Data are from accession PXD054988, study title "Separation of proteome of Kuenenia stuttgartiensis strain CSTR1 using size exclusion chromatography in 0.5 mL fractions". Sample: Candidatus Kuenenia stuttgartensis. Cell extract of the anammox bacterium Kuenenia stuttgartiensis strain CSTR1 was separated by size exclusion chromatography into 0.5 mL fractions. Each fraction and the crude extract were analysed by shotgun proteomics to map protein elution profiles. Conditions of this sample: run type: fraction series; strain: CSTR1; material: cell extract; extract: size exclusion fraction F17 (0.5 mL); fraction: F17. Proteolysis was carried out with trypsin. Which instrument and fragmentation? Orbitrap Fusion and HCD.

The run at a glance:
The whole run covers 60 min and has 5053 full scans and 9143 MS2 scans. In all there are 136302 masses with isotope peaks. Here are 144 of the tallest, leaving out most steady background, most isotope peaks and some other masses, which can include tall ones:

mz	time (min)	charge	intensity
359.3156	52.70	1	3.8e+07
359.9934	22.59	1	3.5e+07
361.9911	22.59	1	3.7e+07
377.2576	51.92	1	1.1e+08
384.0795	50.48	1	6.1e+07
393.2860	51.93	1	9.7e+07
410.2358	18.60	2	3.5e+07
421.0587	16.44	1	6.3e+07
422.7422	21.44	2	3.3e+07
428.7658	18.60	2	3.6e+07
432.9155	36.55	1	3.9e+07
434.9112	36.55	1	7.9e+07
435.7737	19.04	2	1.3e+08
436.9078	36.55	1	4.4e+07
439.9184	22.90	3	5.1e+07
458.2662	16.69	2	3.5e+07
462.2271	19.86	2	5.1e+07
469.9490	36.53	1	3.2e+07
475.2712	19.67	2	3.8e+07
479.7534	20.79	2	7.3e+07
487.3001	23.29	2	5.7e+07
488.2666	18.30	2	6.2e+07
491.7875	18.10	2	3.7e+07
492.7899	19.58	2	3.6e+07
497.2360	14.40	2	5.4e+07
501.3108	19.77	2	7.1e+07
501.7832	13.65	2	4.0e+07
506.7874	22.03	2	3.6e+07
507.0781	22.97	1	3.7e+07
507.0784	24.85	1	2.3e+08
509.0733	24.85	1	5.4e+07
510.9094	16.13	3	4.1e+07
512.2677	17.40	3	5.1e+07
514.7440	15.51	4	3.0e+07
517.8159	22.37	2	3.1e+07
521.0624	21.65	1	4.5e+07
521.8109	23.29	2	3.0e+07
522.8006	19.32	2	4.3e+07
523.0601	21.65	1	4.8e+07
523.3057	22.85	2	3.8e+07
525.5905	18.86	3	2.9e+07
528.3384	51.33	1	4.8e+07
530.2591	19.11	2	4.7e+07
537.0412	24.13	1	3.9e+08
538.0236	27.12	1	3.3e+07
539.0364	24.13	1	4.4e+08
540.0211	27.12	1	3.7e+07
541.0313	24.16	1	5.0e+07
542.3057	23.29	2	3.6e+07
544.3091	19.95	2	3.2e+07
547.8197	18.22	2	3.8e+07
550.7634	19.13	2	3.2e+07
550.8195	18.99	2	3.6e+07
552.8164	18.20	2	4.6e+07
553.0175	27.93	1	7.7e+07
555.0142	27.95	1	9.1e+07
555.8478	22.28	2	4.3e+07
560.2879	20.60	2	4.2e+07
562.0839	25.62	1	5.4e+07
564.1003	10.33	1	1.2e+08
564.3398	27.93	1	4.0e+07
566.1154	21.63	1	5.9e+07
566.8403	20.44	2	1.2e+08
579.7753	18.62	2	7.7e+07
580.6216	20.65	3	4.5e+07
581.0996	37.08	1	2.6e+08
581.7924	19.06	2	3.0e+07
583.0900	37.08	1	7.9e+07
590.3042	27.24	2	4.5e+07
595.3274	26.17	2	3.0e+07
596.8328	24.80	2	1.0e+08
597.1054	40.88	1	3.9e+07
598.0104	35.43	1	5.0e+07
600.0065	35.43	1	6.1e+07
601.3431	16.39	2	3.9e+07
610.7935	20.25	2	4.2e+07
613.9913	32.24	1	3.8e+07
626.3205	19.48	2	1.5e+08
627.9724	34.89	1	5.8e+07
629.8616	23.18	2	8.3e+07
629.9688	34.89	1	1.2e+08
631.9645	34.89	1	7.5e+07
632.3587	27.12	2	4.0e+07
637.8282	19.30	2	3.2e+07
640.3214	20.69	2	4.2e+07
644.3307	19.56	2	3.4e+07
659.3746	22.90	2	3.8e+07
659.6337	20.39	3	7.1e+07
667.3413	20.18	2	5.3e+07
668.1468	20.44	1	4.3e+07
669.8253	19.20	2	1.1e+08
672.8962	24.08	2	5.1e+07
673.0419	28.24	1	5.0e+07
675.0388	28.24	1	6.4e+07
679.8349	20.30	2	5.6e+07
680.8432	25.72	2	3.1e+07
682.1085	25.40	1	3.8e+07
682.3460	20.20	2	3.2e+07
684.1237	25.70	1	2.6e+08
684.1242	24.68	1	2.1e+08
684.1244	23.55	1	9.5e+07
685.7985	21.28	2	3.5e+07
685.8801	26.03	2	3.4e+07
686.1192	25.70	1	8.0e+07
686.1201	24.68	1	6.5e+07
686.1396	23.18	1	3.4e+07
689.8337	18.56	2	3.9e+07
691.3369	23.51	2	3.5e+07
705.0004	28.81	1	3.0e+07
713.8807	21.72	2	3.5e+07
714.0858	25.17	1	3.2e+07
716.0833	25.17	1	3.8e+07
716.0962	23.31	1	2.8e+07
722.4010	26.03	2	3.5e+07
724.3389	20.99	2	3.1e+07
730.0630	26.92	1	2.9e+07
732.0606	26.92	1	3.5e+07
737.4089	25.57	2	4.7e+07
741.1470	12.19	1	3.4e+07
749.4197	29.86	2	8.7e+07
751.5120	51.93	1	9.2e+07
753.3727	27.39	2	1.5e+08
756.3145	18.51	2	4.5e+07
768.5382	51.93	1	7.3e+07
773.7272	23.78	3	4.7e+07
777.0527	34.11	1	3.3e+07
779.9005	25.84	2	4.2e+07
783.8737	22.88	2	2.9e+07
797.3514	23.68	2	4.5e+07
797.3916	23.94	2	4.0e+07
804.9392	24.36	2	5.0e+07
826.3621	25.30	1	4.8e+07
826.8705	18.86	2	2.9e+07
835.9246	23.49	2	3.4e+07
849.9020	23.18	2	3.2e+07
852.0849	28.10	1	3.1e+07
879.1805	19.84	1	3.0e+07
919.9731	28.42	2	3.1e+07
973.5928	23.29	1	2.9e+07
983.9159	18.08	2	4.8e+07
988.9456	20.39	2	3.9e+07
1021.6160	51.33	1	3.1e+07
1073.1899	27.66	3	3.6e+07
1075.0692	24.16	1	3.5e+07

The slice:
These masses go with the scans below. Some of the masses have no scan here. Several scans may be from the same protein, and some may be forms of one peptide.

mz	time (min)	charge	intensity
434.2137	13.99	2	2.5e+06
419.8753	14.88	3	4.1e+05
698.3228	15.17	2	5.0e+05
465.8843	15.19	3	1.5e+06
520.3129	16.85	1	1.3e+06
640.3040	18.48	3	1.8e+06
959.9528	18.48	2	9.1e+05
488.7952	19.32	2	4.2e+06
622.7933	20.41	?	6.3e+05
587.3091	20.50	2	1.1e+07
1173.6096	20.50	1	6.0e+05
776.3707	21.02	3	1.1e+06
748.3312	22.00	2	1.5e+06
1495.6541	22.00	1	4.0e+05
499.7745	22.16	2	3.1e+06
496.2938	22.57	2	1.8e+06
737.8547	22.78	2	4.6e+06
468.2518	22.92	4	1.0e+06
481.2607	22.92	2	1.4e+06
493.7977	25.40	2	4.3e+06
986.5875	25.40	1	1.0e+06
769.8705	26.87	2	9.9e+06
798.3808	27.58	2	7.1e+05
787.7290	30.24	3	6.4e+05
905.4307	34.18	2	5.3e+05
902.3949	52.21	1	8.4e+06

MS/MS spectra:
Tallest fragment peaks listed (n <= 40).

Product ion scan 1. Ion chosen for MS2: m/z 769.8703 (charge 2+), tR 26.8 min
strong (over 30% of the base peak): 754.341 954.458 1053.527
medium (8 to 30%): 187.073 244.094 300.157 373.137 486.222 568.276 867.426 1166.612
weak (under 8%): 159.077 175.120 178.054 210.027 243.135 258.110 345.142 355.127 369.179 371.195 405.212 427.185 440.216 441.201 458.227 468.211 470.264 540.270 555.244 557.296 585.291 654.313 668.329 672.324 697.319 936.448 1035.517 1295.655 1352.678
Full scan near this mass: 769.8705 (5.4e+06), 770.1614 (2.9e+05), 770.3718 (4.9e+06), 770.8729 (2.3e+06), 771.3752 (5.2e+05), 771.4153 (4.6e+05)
Ion assignments: y8 (954.46) | y9 (1053.53) | y6 (754.34) | y10 (1166.61) | b4 (373.14) | b2 (187.07) | y7 (867.43) | b5 (486.22) | GEL internal (300.16) | b3 (244.09) | y4 (568.28) | y1 (175.12) | AGE internal (258.11) | a2 (159.08) | y5 (697.32) | a4 (345.14) | b4-H2O (355.13) | a5 (458.23) | AGEL internal (371.20) | b5-H2O (468.21) | b6 (585.29) | y12 (1352.68) | y8-H2O (936.45) | y3 (405.21) | EL internal (243.14) | a6 (557.30) | y9-H2O (1035.52) | y12-NH3++ (668.33) | y11 (1295.66) | b7 (672.32) | b7-H2O (654.31)
Match: DAGELVSLGEYTER
Estimated confidence: 0.99

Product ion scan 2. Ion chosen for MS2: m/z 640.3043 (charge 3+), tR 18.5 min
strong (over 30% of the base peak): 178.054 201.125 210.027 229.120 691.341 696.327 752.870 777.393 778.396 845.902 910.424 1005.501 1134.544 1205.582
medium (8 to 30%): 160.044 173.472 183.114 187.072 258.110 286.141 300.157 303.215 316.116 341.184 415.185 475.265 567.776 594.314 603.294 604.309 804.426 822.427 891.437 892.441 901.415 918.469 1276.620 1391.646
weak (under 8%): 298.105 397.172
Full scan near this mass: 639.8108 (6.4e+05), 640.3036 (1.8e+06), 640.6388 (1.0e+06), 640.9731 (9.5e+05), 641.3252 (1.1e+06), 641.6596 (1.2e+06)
Ion assignments: a2 (201.13) | y16++ (845.90) | y6 (691.34) | b2 (229.12) | y9 (1005.50) | y10 (1134.54) | y13++ (696.33) | y14++ (752.87) | y11 (1205.58) | y17++ (910.42) | EG internal (187.07) | y4 (475.27) | y8 (918.47) | y2 (303.22) | y12 (1276.62) | y11++ (603.29) | GEL internal (300.16) | y7 (804.43) | y13 (1391.65) | b4 (415.19) | b3 (286.14) | y17-H2O++ (901.42) | y5 (604.31) | EGE internal (316.12) | y10++ (567.78) | DAA internal (258.11) | b4-H2O (397.17) | EGE-H2O internal (298.11)
Match: VEGELDAAESNISEGDRK
Estimated confidence: 0.99

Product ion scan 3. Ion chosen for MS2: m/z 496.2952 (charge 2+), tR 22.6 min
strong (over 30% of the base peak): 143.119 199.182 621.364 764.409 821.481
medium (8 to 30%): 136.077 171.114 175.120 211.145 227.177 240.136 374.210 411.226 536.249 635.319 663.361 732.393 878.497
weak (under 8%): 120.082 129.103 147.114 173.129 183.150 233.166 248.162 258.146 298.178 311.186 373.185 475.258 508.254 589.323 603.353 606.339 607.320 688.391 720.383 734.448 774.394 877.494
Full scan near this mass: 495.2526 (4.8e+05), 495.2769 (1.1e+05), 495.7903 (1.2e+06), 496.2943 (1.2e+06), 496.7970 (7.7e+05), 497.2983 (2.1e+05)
Ion assignments: a2 (143.12) | y5 (621.36) | y7 (821.48) | b2 (171.11) | imm(Y) (136.08) | y3 (411.23) | b3-H2O (240.14) | LP internal (211.15) | PLY internal (374.21) | b3 (258.15) | PLYT internal (475.26) | y2 (248.16) | y1-H2O (129.10) | y1 (147.11) | LP-CO internal (183.15) | y6 (734.45) | y5-H2O (603.35) | y5++ (311.19) | SLP internal (298.18)
Match: AVSLPLYTK
Estimated confidence: 0.99

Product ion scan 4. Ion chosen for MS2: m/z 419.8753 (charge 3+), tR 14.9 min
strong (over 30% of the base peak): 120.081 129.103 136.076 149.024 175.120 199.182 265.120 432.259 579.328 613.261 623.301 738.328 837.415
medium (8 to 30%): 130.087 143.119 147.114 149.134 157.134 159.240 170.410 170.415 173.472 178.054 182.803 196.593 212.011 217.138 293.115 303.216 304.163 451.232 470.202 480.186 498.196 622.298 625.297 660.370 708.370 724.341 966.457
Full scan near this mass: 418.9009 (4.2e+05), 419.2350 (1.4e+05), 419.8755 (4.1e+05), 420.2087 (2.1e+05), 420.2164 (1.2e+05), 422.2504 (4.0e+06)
Ion assignments: imm(Y) (136.08) | y1-H2O (129.10) | imm(F) (120.08) | y3 (432.26) | y4 (579.33) | y6 (837.42) | y1 (147.11) | y2 (303.22) | y5 (708.37) | y1-NH3 (130.09) | y7 (966.46)
Match: KYEEEFERK
Estimated confidence: 0.99

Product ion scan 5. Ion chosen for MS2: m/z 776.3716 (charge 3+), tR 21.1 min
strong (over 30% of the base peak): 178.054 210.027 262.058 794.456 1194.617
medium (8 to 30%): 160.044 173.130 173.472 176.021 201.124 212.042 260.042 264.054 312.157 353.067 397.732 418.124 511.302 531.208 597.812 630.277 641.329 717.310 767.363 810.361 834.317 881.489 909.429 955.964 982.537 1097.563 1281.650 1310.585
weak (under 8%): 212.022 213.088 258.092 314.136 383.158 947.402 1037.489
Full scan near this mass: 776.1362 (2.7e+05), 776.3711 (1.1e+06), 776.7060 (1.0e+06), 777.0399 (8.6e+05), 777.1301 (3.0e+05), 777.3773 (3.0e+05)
Ion assignments: y7 (794.46) | y11 (1194.62) | y12 (1281.65) | y11++ (597.81) | PC(cam)C(cam)L internal (531.21) | y8 (881.49) | y9 (982.54) | PC(cam)C(cam)LV internal (630.28) | y4 (511.30) | y7++ (397.73) | y12++ (641.33) | PC(cam)C(cam) internal (418.12) | PC(cam)C(cam)LVS internal (717.31) | b2 (201.12) | y17++ (955.96) | y10 (1097.56) | a2 (173.13) | b3-H2O (312.16) | b7 (834.32) | b8 (947.40) | ESP internal (314.14)
Match: LSESPC(cam)C(cam)LVSPDTSPSVHVQK
Estimated confidence: 0.99

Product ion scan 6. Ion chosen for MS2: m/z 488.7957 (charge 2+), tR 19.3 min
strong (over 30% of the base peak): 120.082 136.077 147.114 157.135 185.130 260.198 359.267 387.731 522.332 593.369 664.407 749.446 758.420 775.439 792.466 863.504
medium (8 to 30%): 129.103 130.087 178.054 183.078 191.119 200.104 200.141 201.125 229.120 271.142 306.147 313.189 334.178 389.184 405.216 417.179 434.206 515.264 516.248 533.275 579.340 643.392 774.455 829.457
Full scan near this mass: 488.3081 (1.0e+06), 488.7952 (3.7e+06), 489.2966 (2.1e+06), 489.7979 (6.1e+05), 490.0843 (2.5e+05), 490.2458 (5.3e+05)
Ion assignments: y2 (260.20) | y1 (147.11) | y3 (359.27) | y4 (522.33) | imm(Y) (136.08) | y1-H2O (129.10) | y1-NH3 (130.09)
Match: NNILYVLK
Estimated confidence: 0.65

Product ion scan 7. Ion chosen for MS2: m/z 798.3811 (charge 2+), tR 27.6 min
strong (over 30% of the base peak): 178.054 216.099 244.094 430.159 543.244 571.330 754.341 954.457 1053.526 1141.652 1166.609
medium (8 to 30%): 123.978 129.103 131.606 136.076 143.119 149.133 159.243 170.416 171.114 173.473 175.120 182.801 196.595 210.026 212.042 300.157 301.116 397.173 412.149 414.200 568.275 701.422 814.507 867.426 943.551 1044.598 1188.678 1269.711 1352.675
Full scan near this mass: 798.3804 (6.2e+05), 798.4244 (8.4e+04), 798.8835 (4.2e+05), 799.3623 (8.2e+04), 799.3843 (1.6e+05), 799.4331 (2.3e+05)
Compared with scan 1, the neutral mass is about 57.02 Da heavier. Recurring here: that scan's y1, y4, y6, y7, y8, y9, y10 and y12. Shifted by that mass: scan 1's b2 to 244.09, b3 to 301.12, b4 to 430.16, b5 to 543.24.
Ion assignments: y8 (954.46) | y9 (1053.53) | b4 (430.16) | y6 (754.34) | b2 (244.09) | y10 (1166.61) | a2 (216.10) | b5 (543.24) | y12 (1352.68) | imm(Y) (136.08) | y7 (867.43) | LG-CO internal (143.12) | LG internal (171.11) | GEL internal (300.16) | b3 (301.12) | b4-H2O (412.15) | y1 (175.12) | y4 (568.28)
Match: (cam)-DAGELVSLGEYTER
Estimated confidence: 0.60
Next best: D(cam)AGELVSLGEYTER (confidence 0.10)

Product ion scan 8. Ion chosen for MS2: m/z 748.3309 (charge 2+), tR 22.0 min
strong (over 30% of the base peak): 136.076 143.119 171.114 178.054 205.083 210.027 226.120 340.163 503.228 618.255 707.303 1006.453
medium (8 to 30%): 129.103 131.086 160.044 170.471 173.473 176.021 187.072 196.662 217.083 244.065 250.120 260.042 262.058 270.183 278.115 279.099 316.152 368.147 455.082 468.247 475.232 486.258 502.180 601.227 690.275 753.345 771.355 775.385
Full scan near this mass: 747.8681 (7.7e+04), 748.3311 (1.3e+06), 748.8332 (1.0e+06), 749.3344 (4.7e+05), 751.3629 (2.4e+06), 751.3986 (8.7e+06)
Ion assignments: y6 (707.30) | PQNYD internal (618.26) | imm(Y) (136.08) | PQN internal (340.16) | a2 (143.12) | b2 (171.11) | y2 (205.08) | PQNY internal (503.23) | y6-NH3 (690.28) | b8-H2O (771.36) | b3 (270.18) | VDT internal (316.15) | b5 (486.26) | y3 (368.15) | y2-H2O (187.07) | b5-H2O (468.25)
Match: GIVDTSSEPQNYDA
Estimated confidence: 0.90

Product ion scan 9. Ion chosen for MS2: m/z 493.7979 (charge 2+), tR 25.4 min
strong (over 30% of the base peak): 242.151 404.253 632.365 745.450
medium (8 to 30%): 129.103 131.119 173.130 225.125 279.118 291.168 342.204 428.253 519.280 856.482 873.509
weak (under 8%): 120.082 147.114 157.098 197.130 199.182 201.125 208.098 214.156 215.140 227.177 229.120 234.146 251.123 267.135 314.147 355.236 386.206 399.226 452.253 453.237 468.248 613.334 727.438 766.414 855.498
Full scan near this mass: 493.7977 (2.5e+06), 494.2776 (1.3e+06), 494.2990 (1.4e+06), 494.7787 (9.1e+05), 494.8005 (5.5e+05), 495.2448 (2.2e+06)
Ion assignments: y7 (745.45) | b2 (242.15) | y4 (404.25) | y6 (632.37) | y8-NH3 (856.48) | y5 (519.28) | y3 (291.17) | y8-H2O++ (428.25) | b2-NH3 (225.13) | y8 (873.51) | LLD internal (342.20) | y1-H2O (129.10) | y2 (234.15) | a2 (214.16) | LL-CO internal (199.18) | b3 (355.24) | LL internal (227.18) | y8-H2O (855.50) | y7-H2O (727.44) | LD-CO internal (201.13) | y1 (147.11) | LD internal (229.12) | LDLG internal (399.23)
Match: IQLLDLGSK
Estimated confidence: 0.99

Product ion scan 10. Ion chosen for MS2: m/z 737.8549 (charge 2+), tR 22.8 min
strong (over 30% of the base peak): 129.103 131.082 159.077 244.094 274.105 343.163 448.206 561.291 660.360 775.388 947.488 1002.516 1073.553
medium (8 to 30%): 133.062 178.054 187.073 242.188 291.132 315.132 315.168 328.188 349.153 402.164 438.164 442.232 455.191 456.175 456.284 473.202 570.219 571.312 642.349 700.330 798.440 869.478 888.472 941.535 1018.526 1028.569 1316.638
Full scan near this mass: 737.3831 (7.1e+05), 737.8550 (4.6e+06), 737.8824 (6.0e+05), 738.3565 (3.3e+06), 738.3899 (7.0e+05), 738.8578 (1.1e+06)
Ion assignments: y4 (448.21) | y5 (561.29) | DQ internal (244.09) | b2 (159.08) | y7 (775.39) | y9 (1002.52) | y10 (1073.55) | a2 (131.08) | NLD internal (343.16) | b3 (274.11) | y6 (660.36) | y8 (888.47) | b5 (473.20) | y2-H2O (187.07) | b4 (402.16) | ADQ internal (315.13) | LK internal (242.19) | LDV internal (328.19) | y6-H2O (642.35) | b7 (700.33) | b6-NH3 (570.22) | NLDV internal (442.23) | b5-H2O (455.19) | b5-NH3 (456.18) | y12 (1316.64) | DVLK internal (456.28) | KDA internal (315.17)
Match: SADQANLDVLKDAD
Estimated confidence: 0.99

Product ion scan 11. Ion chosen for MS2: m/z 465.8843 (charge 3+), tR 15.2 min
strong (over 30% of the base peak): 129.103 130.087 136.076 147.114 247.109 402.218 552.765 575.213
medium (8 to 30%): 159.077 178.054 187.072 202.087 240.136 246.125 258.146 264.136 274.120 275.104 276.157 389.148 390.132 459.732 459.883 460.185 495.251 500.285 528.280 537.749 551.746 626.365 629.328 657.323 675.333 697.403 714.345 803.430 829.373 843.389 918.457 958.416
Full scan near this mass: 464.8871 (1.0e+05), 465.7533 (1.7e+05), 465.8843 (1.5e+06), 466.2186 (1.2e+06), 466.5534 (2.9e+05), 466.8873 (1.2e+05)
Ion assignments: y6++ (402.22) | imm(Y) (136.08) | y9++ (552.77) | b5-H2O (575.21) | y1-H2O (129.10) | y1 (147.11) | y1-NH3 (130.09) | y8++ (495.25) | y2-H2O (258.15) | LREE internal (528.28) | y2 (276.16) | b2-NH3 (275.10) | b9-H2O++ (551.75) | b4-H2O (460.19) | b3-H2O (389.15) | DA-CO internal (159.08) | y7++ (459.73) | b3-NH3 (390.13) | b2-H2O (274.12) | y7 (918.46) | y6 (803.43) | DA internal (187.07) | p-H2O+++ (459.88) | a2 (264.14)
Match: QYDADLREEEK
Estimated confidence: 0.99

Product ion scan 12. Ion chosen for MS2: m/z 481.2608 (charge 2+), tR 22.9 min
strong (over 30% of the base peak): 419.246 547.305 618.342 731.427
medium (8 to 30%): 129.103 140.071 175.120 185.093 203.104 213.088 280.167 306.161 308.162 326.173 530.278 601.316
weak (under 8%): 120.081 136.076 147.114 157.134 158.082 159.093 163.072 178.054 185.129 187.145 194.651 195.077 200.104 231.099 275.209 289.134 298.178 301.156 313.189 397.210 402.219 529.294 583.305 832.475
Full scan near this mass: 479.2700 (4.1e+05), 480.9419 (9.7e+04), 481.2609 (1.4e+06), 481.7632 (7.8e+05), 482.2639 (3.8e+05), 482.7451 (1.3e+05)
Ion assignments: y5 (618.34) | y4 (547.31) | y6 (731.43) | y3 (419.25) | b2-H2O (213.09) | y1 (175.12) | y2 (306.16) | b3-H2O (326.17) | y5-NH3 (601.32) | a2 (203.10) | y4-NH3 (530.28) | b2 (231.10) | AQ internal (200.10) | b4-H2O (397.21) | IAQ internal (313.19) | y2-NH3 (289.13) | y4-H2O (529.29) | y7 (832.48) | y3-NH3 (402.22) | IA-CO internal (157.13) | IA internal (185.13)
Match: ETIAQLMR
Estimated confidence: 0.99

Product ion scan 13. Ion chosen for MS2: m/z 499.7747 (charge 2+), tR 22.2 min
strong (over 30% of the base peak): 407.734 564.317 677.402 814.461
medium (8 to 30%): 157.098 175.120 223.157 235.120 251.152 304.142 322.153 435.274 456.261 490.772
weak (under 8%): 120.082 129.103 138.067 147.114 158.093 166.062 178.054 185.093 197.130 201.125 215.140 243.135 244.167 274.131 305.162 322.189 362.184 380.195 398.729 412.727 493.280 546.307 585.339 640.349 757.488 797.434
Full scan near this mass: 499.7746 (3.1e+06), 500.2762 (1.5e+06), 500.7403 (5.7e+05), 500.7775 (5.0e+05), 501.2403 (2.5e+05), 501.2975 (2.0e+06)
Ion assignments: y6++ (407.73) | y5 (677.40) | y4 (564.32) | y6 (814.46) | HL-CO internal (223.16) | HL internal (251.15) | b3-H2O (304.14) | y3 (435.27) | a2 (157.10) | y7++ (456.26) | y1 (175.12) | p-H2O++ (490.77) | b3 (322.15) | PH internal (235.12) | y2-NH3 (305.16) | b2 (185.09) | LE-CO internal (215.14) | imm(F) (120.08) | y2 (322.19) | HLE-H2O internal (362.18) | y1-NH3 (158.09) | HLEI internal (493.28) | HLE internal (380.20) | y4-H2O (546.31) | y6-H2O++ (398.73) | LE internal (243.14) | y6-NH3 (797.43)
Match: SPHLEIFR
Estimated confidence: 0.99

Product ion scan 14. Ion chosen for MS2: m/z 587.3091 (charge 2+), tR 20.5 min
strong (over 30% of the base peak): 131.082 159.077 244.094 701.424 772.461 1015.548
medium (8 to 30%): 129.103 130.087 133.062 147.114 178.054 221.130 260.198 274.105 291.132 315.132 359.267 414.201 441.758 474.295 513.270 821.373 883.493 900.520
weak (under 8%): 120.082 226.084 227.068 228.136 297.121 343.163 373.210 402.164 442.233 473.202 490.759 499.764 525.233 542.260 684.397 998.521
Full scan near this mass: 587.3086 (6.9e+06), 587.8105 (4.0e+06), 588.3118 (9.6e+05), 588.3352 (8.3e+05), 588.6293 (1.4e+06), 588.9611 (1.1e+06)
Compared with scan 10, this peptide measures about 301.09 Da lighter. Recurring here: scan 10's b2, b3, b4 and b5. Shifted by that mass: scan 10's y4 to 147.11 (y1 here), y5 to 260.20 (y2 here), y6 to 359.27 (y3 here), y7 to 474.30 (y4 here), y9 to 701.42 (y6 here).
Ion assignments: y7 (772.46) | a2 (131.08) | y6 (701.42) | b2 (159.08) | y9 (1015.55) | DQ internal (244.09) | y8-NH3 (883.49) | y4 (474.30) | b3 (274.11) | y2 (260.20) | y1 (147.11) | y8 (900.52) | y3 (359.27) | y8-H2O++ (441.76) | y1-H2O (129.10) | ANLD internal (414.20) | ADQ internal (315.13) | y1-NH3 (130.09) | NLDV internal (442.23) | NLD internal (343.16) | y9-NH3 (998.52) | NL internal (228.14) | b4 (402.16) | b5 (473.20) | y9-NH3++ (499.76) | y6-NH3 (684.40)
Match: SADQANLDVLK
Estimated confidence: 0.99

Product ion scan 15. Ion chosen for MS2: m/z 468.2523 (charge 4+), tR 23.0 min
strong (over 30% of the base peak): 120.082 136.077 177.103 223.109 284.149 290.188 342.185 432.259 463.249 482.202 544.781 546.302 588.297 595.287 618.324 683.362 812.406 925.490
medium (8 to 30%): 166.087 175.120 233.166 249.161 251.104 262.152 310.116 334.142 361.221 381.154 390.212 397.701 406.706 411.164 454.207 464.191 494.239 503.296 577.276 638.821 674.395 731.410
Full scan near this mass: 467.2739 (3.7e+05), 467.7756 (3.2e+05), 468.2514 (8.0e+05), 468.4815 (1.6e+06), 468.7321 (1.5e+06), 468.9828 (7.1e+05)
Ion assignments: none made
Match: none found
Several fragments fit a peptide of similar m/z: TGDHAITSYLEHNAVSR, charge 4, m/z 468.48; its peaks: y1 (175.12) | y2 (262.15) | y3 (361.22) | b4 (411.16) | y4 (432.26) | b5 (482.20) | y5 (546.30) | b6 (595.29) | y6 (683.36) | y7 (812.41) | y8 (925.49)

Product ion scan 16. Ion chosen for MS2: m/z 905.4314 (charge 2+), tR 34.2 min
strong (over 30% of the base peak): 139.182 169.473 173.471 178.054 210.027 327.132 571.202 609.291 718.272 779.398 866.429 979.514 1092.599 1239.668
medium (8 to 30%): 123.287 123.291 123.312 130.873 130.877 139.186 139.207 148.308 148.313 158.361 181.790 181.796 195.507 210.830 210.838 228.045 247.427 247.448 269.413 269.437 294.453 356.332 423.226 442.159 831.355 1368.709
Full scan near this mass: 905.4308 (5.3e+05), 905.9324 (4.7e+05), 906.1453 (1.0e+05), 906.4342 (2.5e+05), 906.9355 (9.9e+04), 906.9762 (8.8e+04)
Ion assignments: y8 (866.43) | y9 (979.51) | y10 (1092.60) | y11 (1239.67) | y7 (779.40) | b5 (571.20) | y5 (609.29) | b6 (718.27) | b3 (327.13) | b7 (831.36) | b4 (442.16) | y12 (1368.71) | y3 (423.23)
Match: DPNDEFLLSGLGEFEK
Estimated confidence: 0.99

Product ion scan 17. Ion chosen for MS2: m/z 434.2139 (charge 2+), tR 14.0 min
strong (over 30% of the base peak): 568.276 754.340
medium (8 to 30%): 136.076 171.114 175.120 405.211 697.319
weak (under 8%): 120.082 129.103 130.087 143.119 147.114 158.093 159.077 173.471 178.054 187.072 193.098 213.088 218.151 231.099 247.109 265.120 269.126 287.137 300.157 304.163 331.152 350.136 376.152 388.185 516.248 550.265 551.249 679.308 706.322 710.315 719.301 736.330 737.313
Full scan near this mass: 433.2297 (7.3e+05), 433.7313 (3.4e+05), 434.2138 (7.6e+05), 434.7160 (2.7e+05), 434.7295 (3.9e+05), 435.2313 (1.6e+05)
Against scan 1, the neutral mass is about 671.31 Da lighter. The peaks in common include that scan's y1, y3, y4, y5 and y6.
Ion assignments: y6 (754.34) | y4 (568.28) | y5 (697.32) | imm(Y) (136.08) | y1 (175.12) | y3 (405.21) | b2 (171.11) | a2 (143.12) | y6-H2O (736.33) | YT-H2O internal (247.11) | y3-NH3 (388.19) | y5-H2O (679.31) | y2 (304.16) | GE internal (187.07) | b3 (300.16) | y2-NH3 (287.14) | TE internal (231.10) | YT internal (265.12) | y4-NH3 (551.25) | GE-CO internal (159.08) | TE-H2O internal (213.09) | GEY internal (350.14) | y1-NH3 (158.09) | y4-H2O (550.27) | y6-NH3 (737.31)
Match: LGEYTER
Estimated confidence: 0.99

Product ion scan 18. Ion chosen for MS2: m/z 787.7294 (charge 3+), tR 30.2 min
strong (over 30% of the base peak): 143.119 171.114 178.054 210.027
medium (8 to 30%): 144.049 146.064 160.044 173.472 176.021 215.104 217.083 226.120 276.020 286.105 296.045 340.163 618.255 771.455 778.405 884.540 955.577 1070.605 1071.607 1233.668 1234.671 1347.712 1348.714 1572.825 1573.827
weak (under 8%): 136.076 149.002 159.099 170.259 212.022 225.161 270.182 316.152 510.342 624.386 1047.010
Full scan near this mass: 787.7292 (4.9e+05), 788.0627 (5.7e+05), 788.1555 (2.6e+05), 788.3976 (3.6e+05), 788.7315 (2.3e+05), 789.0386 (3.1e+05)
Compared with scan 8, the neutral mass is about 865.52 Da heavier. Shared peaks include scan 8's b2 and b3. Moved by the same mass: that scan's y2 to 1070.61 (y9 here), y3 to 1233.67 (y10 here), y6 to 1572.83 (y13 here).
Ion assignments: a2 (143.12) | b2 (171.11) | y6 (771.46) | y13 13C (1573.83) | y9 13C (1071.61) | y9 (1070.61) | y8 (955.58) | y11 13C (1348.71) | y13 (1572.83) | y10 13C (1234.67) | y10 (1233.67) | y7 (884.54) | PQN internal (340.16) | y11 (1347.71) | PQNYD internal (618.26) | y13-NH3++ (778.41) | imm(Y) (136.08) | VDT internal (316.15) | y5 (624.39) | b3 (270.18) | y4 (510.34)
Match: GIVDTSSEPQNYDAIFNHLLK
Estimated confidence: 0.99

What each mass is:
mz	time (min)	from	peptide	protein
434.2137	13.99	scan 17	LGEYTER	HtpG
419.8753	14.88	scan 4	KYEEEFERK	Outer membrane protein (OmpH-like) (Q1Q7I1)
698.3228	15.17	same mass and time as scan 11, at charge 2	QYDADLREEEK	Outer membrane protein (OmpH-like) (Q1Q7I1)
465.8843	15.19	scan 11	QYDADLREEEK	Outer membrane protein (OmpH-like) (Q1Q7I1)
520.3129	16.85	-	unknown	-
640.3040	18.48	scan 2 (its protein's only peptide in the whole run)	VEGELDAAESNISEGDRK	Cna protein B-type domain protein (Q1Q6M2) (rests on one peptide)
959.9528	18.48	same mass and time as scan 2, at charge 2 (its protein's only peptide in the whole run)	VEGELDAAESNISEGDRK	Cna protein B-type domain protein (Q1Q6M2) (rests on one peptide)
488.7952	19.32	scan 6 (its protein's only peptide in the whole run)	NNILYVLK (uncertain)	Uncharacterized protein (Q1Q4Q5), if the peptide is right (rests on one peptide)
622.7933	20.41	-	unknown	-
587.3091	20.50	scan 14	SADQANLDVLK	HtpG
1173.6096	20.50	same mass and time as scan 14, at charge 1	SADQANLDVLK	HtpG
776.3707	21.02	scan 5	LSESPC(cam)C(cam)LVSPDTSPSVHVQK	HtpG
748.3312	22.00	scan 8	GIVDTSSEPQNYDA	HtpG
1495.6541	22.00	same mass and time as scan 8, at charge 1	GIVDTSSEPQNYDA	HtpG
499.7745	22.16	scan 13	SPHLEIFR	HtpG
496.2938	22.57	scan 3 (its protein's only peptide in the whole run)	AVSLPLYTK	arnB (rests on one peptide)
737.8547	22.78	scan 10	SADQANLDVLKDAD	HtpG
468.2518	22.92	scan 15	unknown	-
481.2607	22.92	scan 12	ETIAQLMR	HtpG
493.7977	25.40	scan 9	IQLLDLGSK	Outer membrane protein (OmpH-like) (Q1Q7I1)
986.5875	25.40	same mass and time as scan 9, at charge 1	IQLLDLGSK	Outer membrane protein (OmpH-like) (Q1Q7I1)
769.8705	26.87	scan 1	DAGELVSLGEYTER	HtpG
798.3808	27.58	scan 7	(cam)-DAGELVSLGEYTER (uncertain)	HtpG, if the peptide is right
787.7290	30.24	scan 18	GIVDTSSEPQNYDAIFNHLLK	HtpG
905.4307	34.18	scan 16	DPNDEFLLSGLGEFEK	HtpG
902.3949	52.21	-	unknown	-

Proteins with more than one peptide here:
- Scans 1, 5, 8, 10, 12, 13, 14, 16, 17 and 18: 10 peptides of Chaperone protein HtpG (HtpG, Q1PZN3, Kuenenia stuttgartiensis). These scans cover residues 385-392, 400-413, 435-442, 453-468, 473-486, 488-508 and 527-547 of its 636 residues. Scan 7 may belong here too.
- Scans 4, 9 and 11: 3 peptides of Outer membrane protein (OmpH-like) (kusta0034, Q1Q7I1, Kuenenia stuttgartiensis). These scans cover residues 62-72, 92-100 and 104-112 of its 211 residues.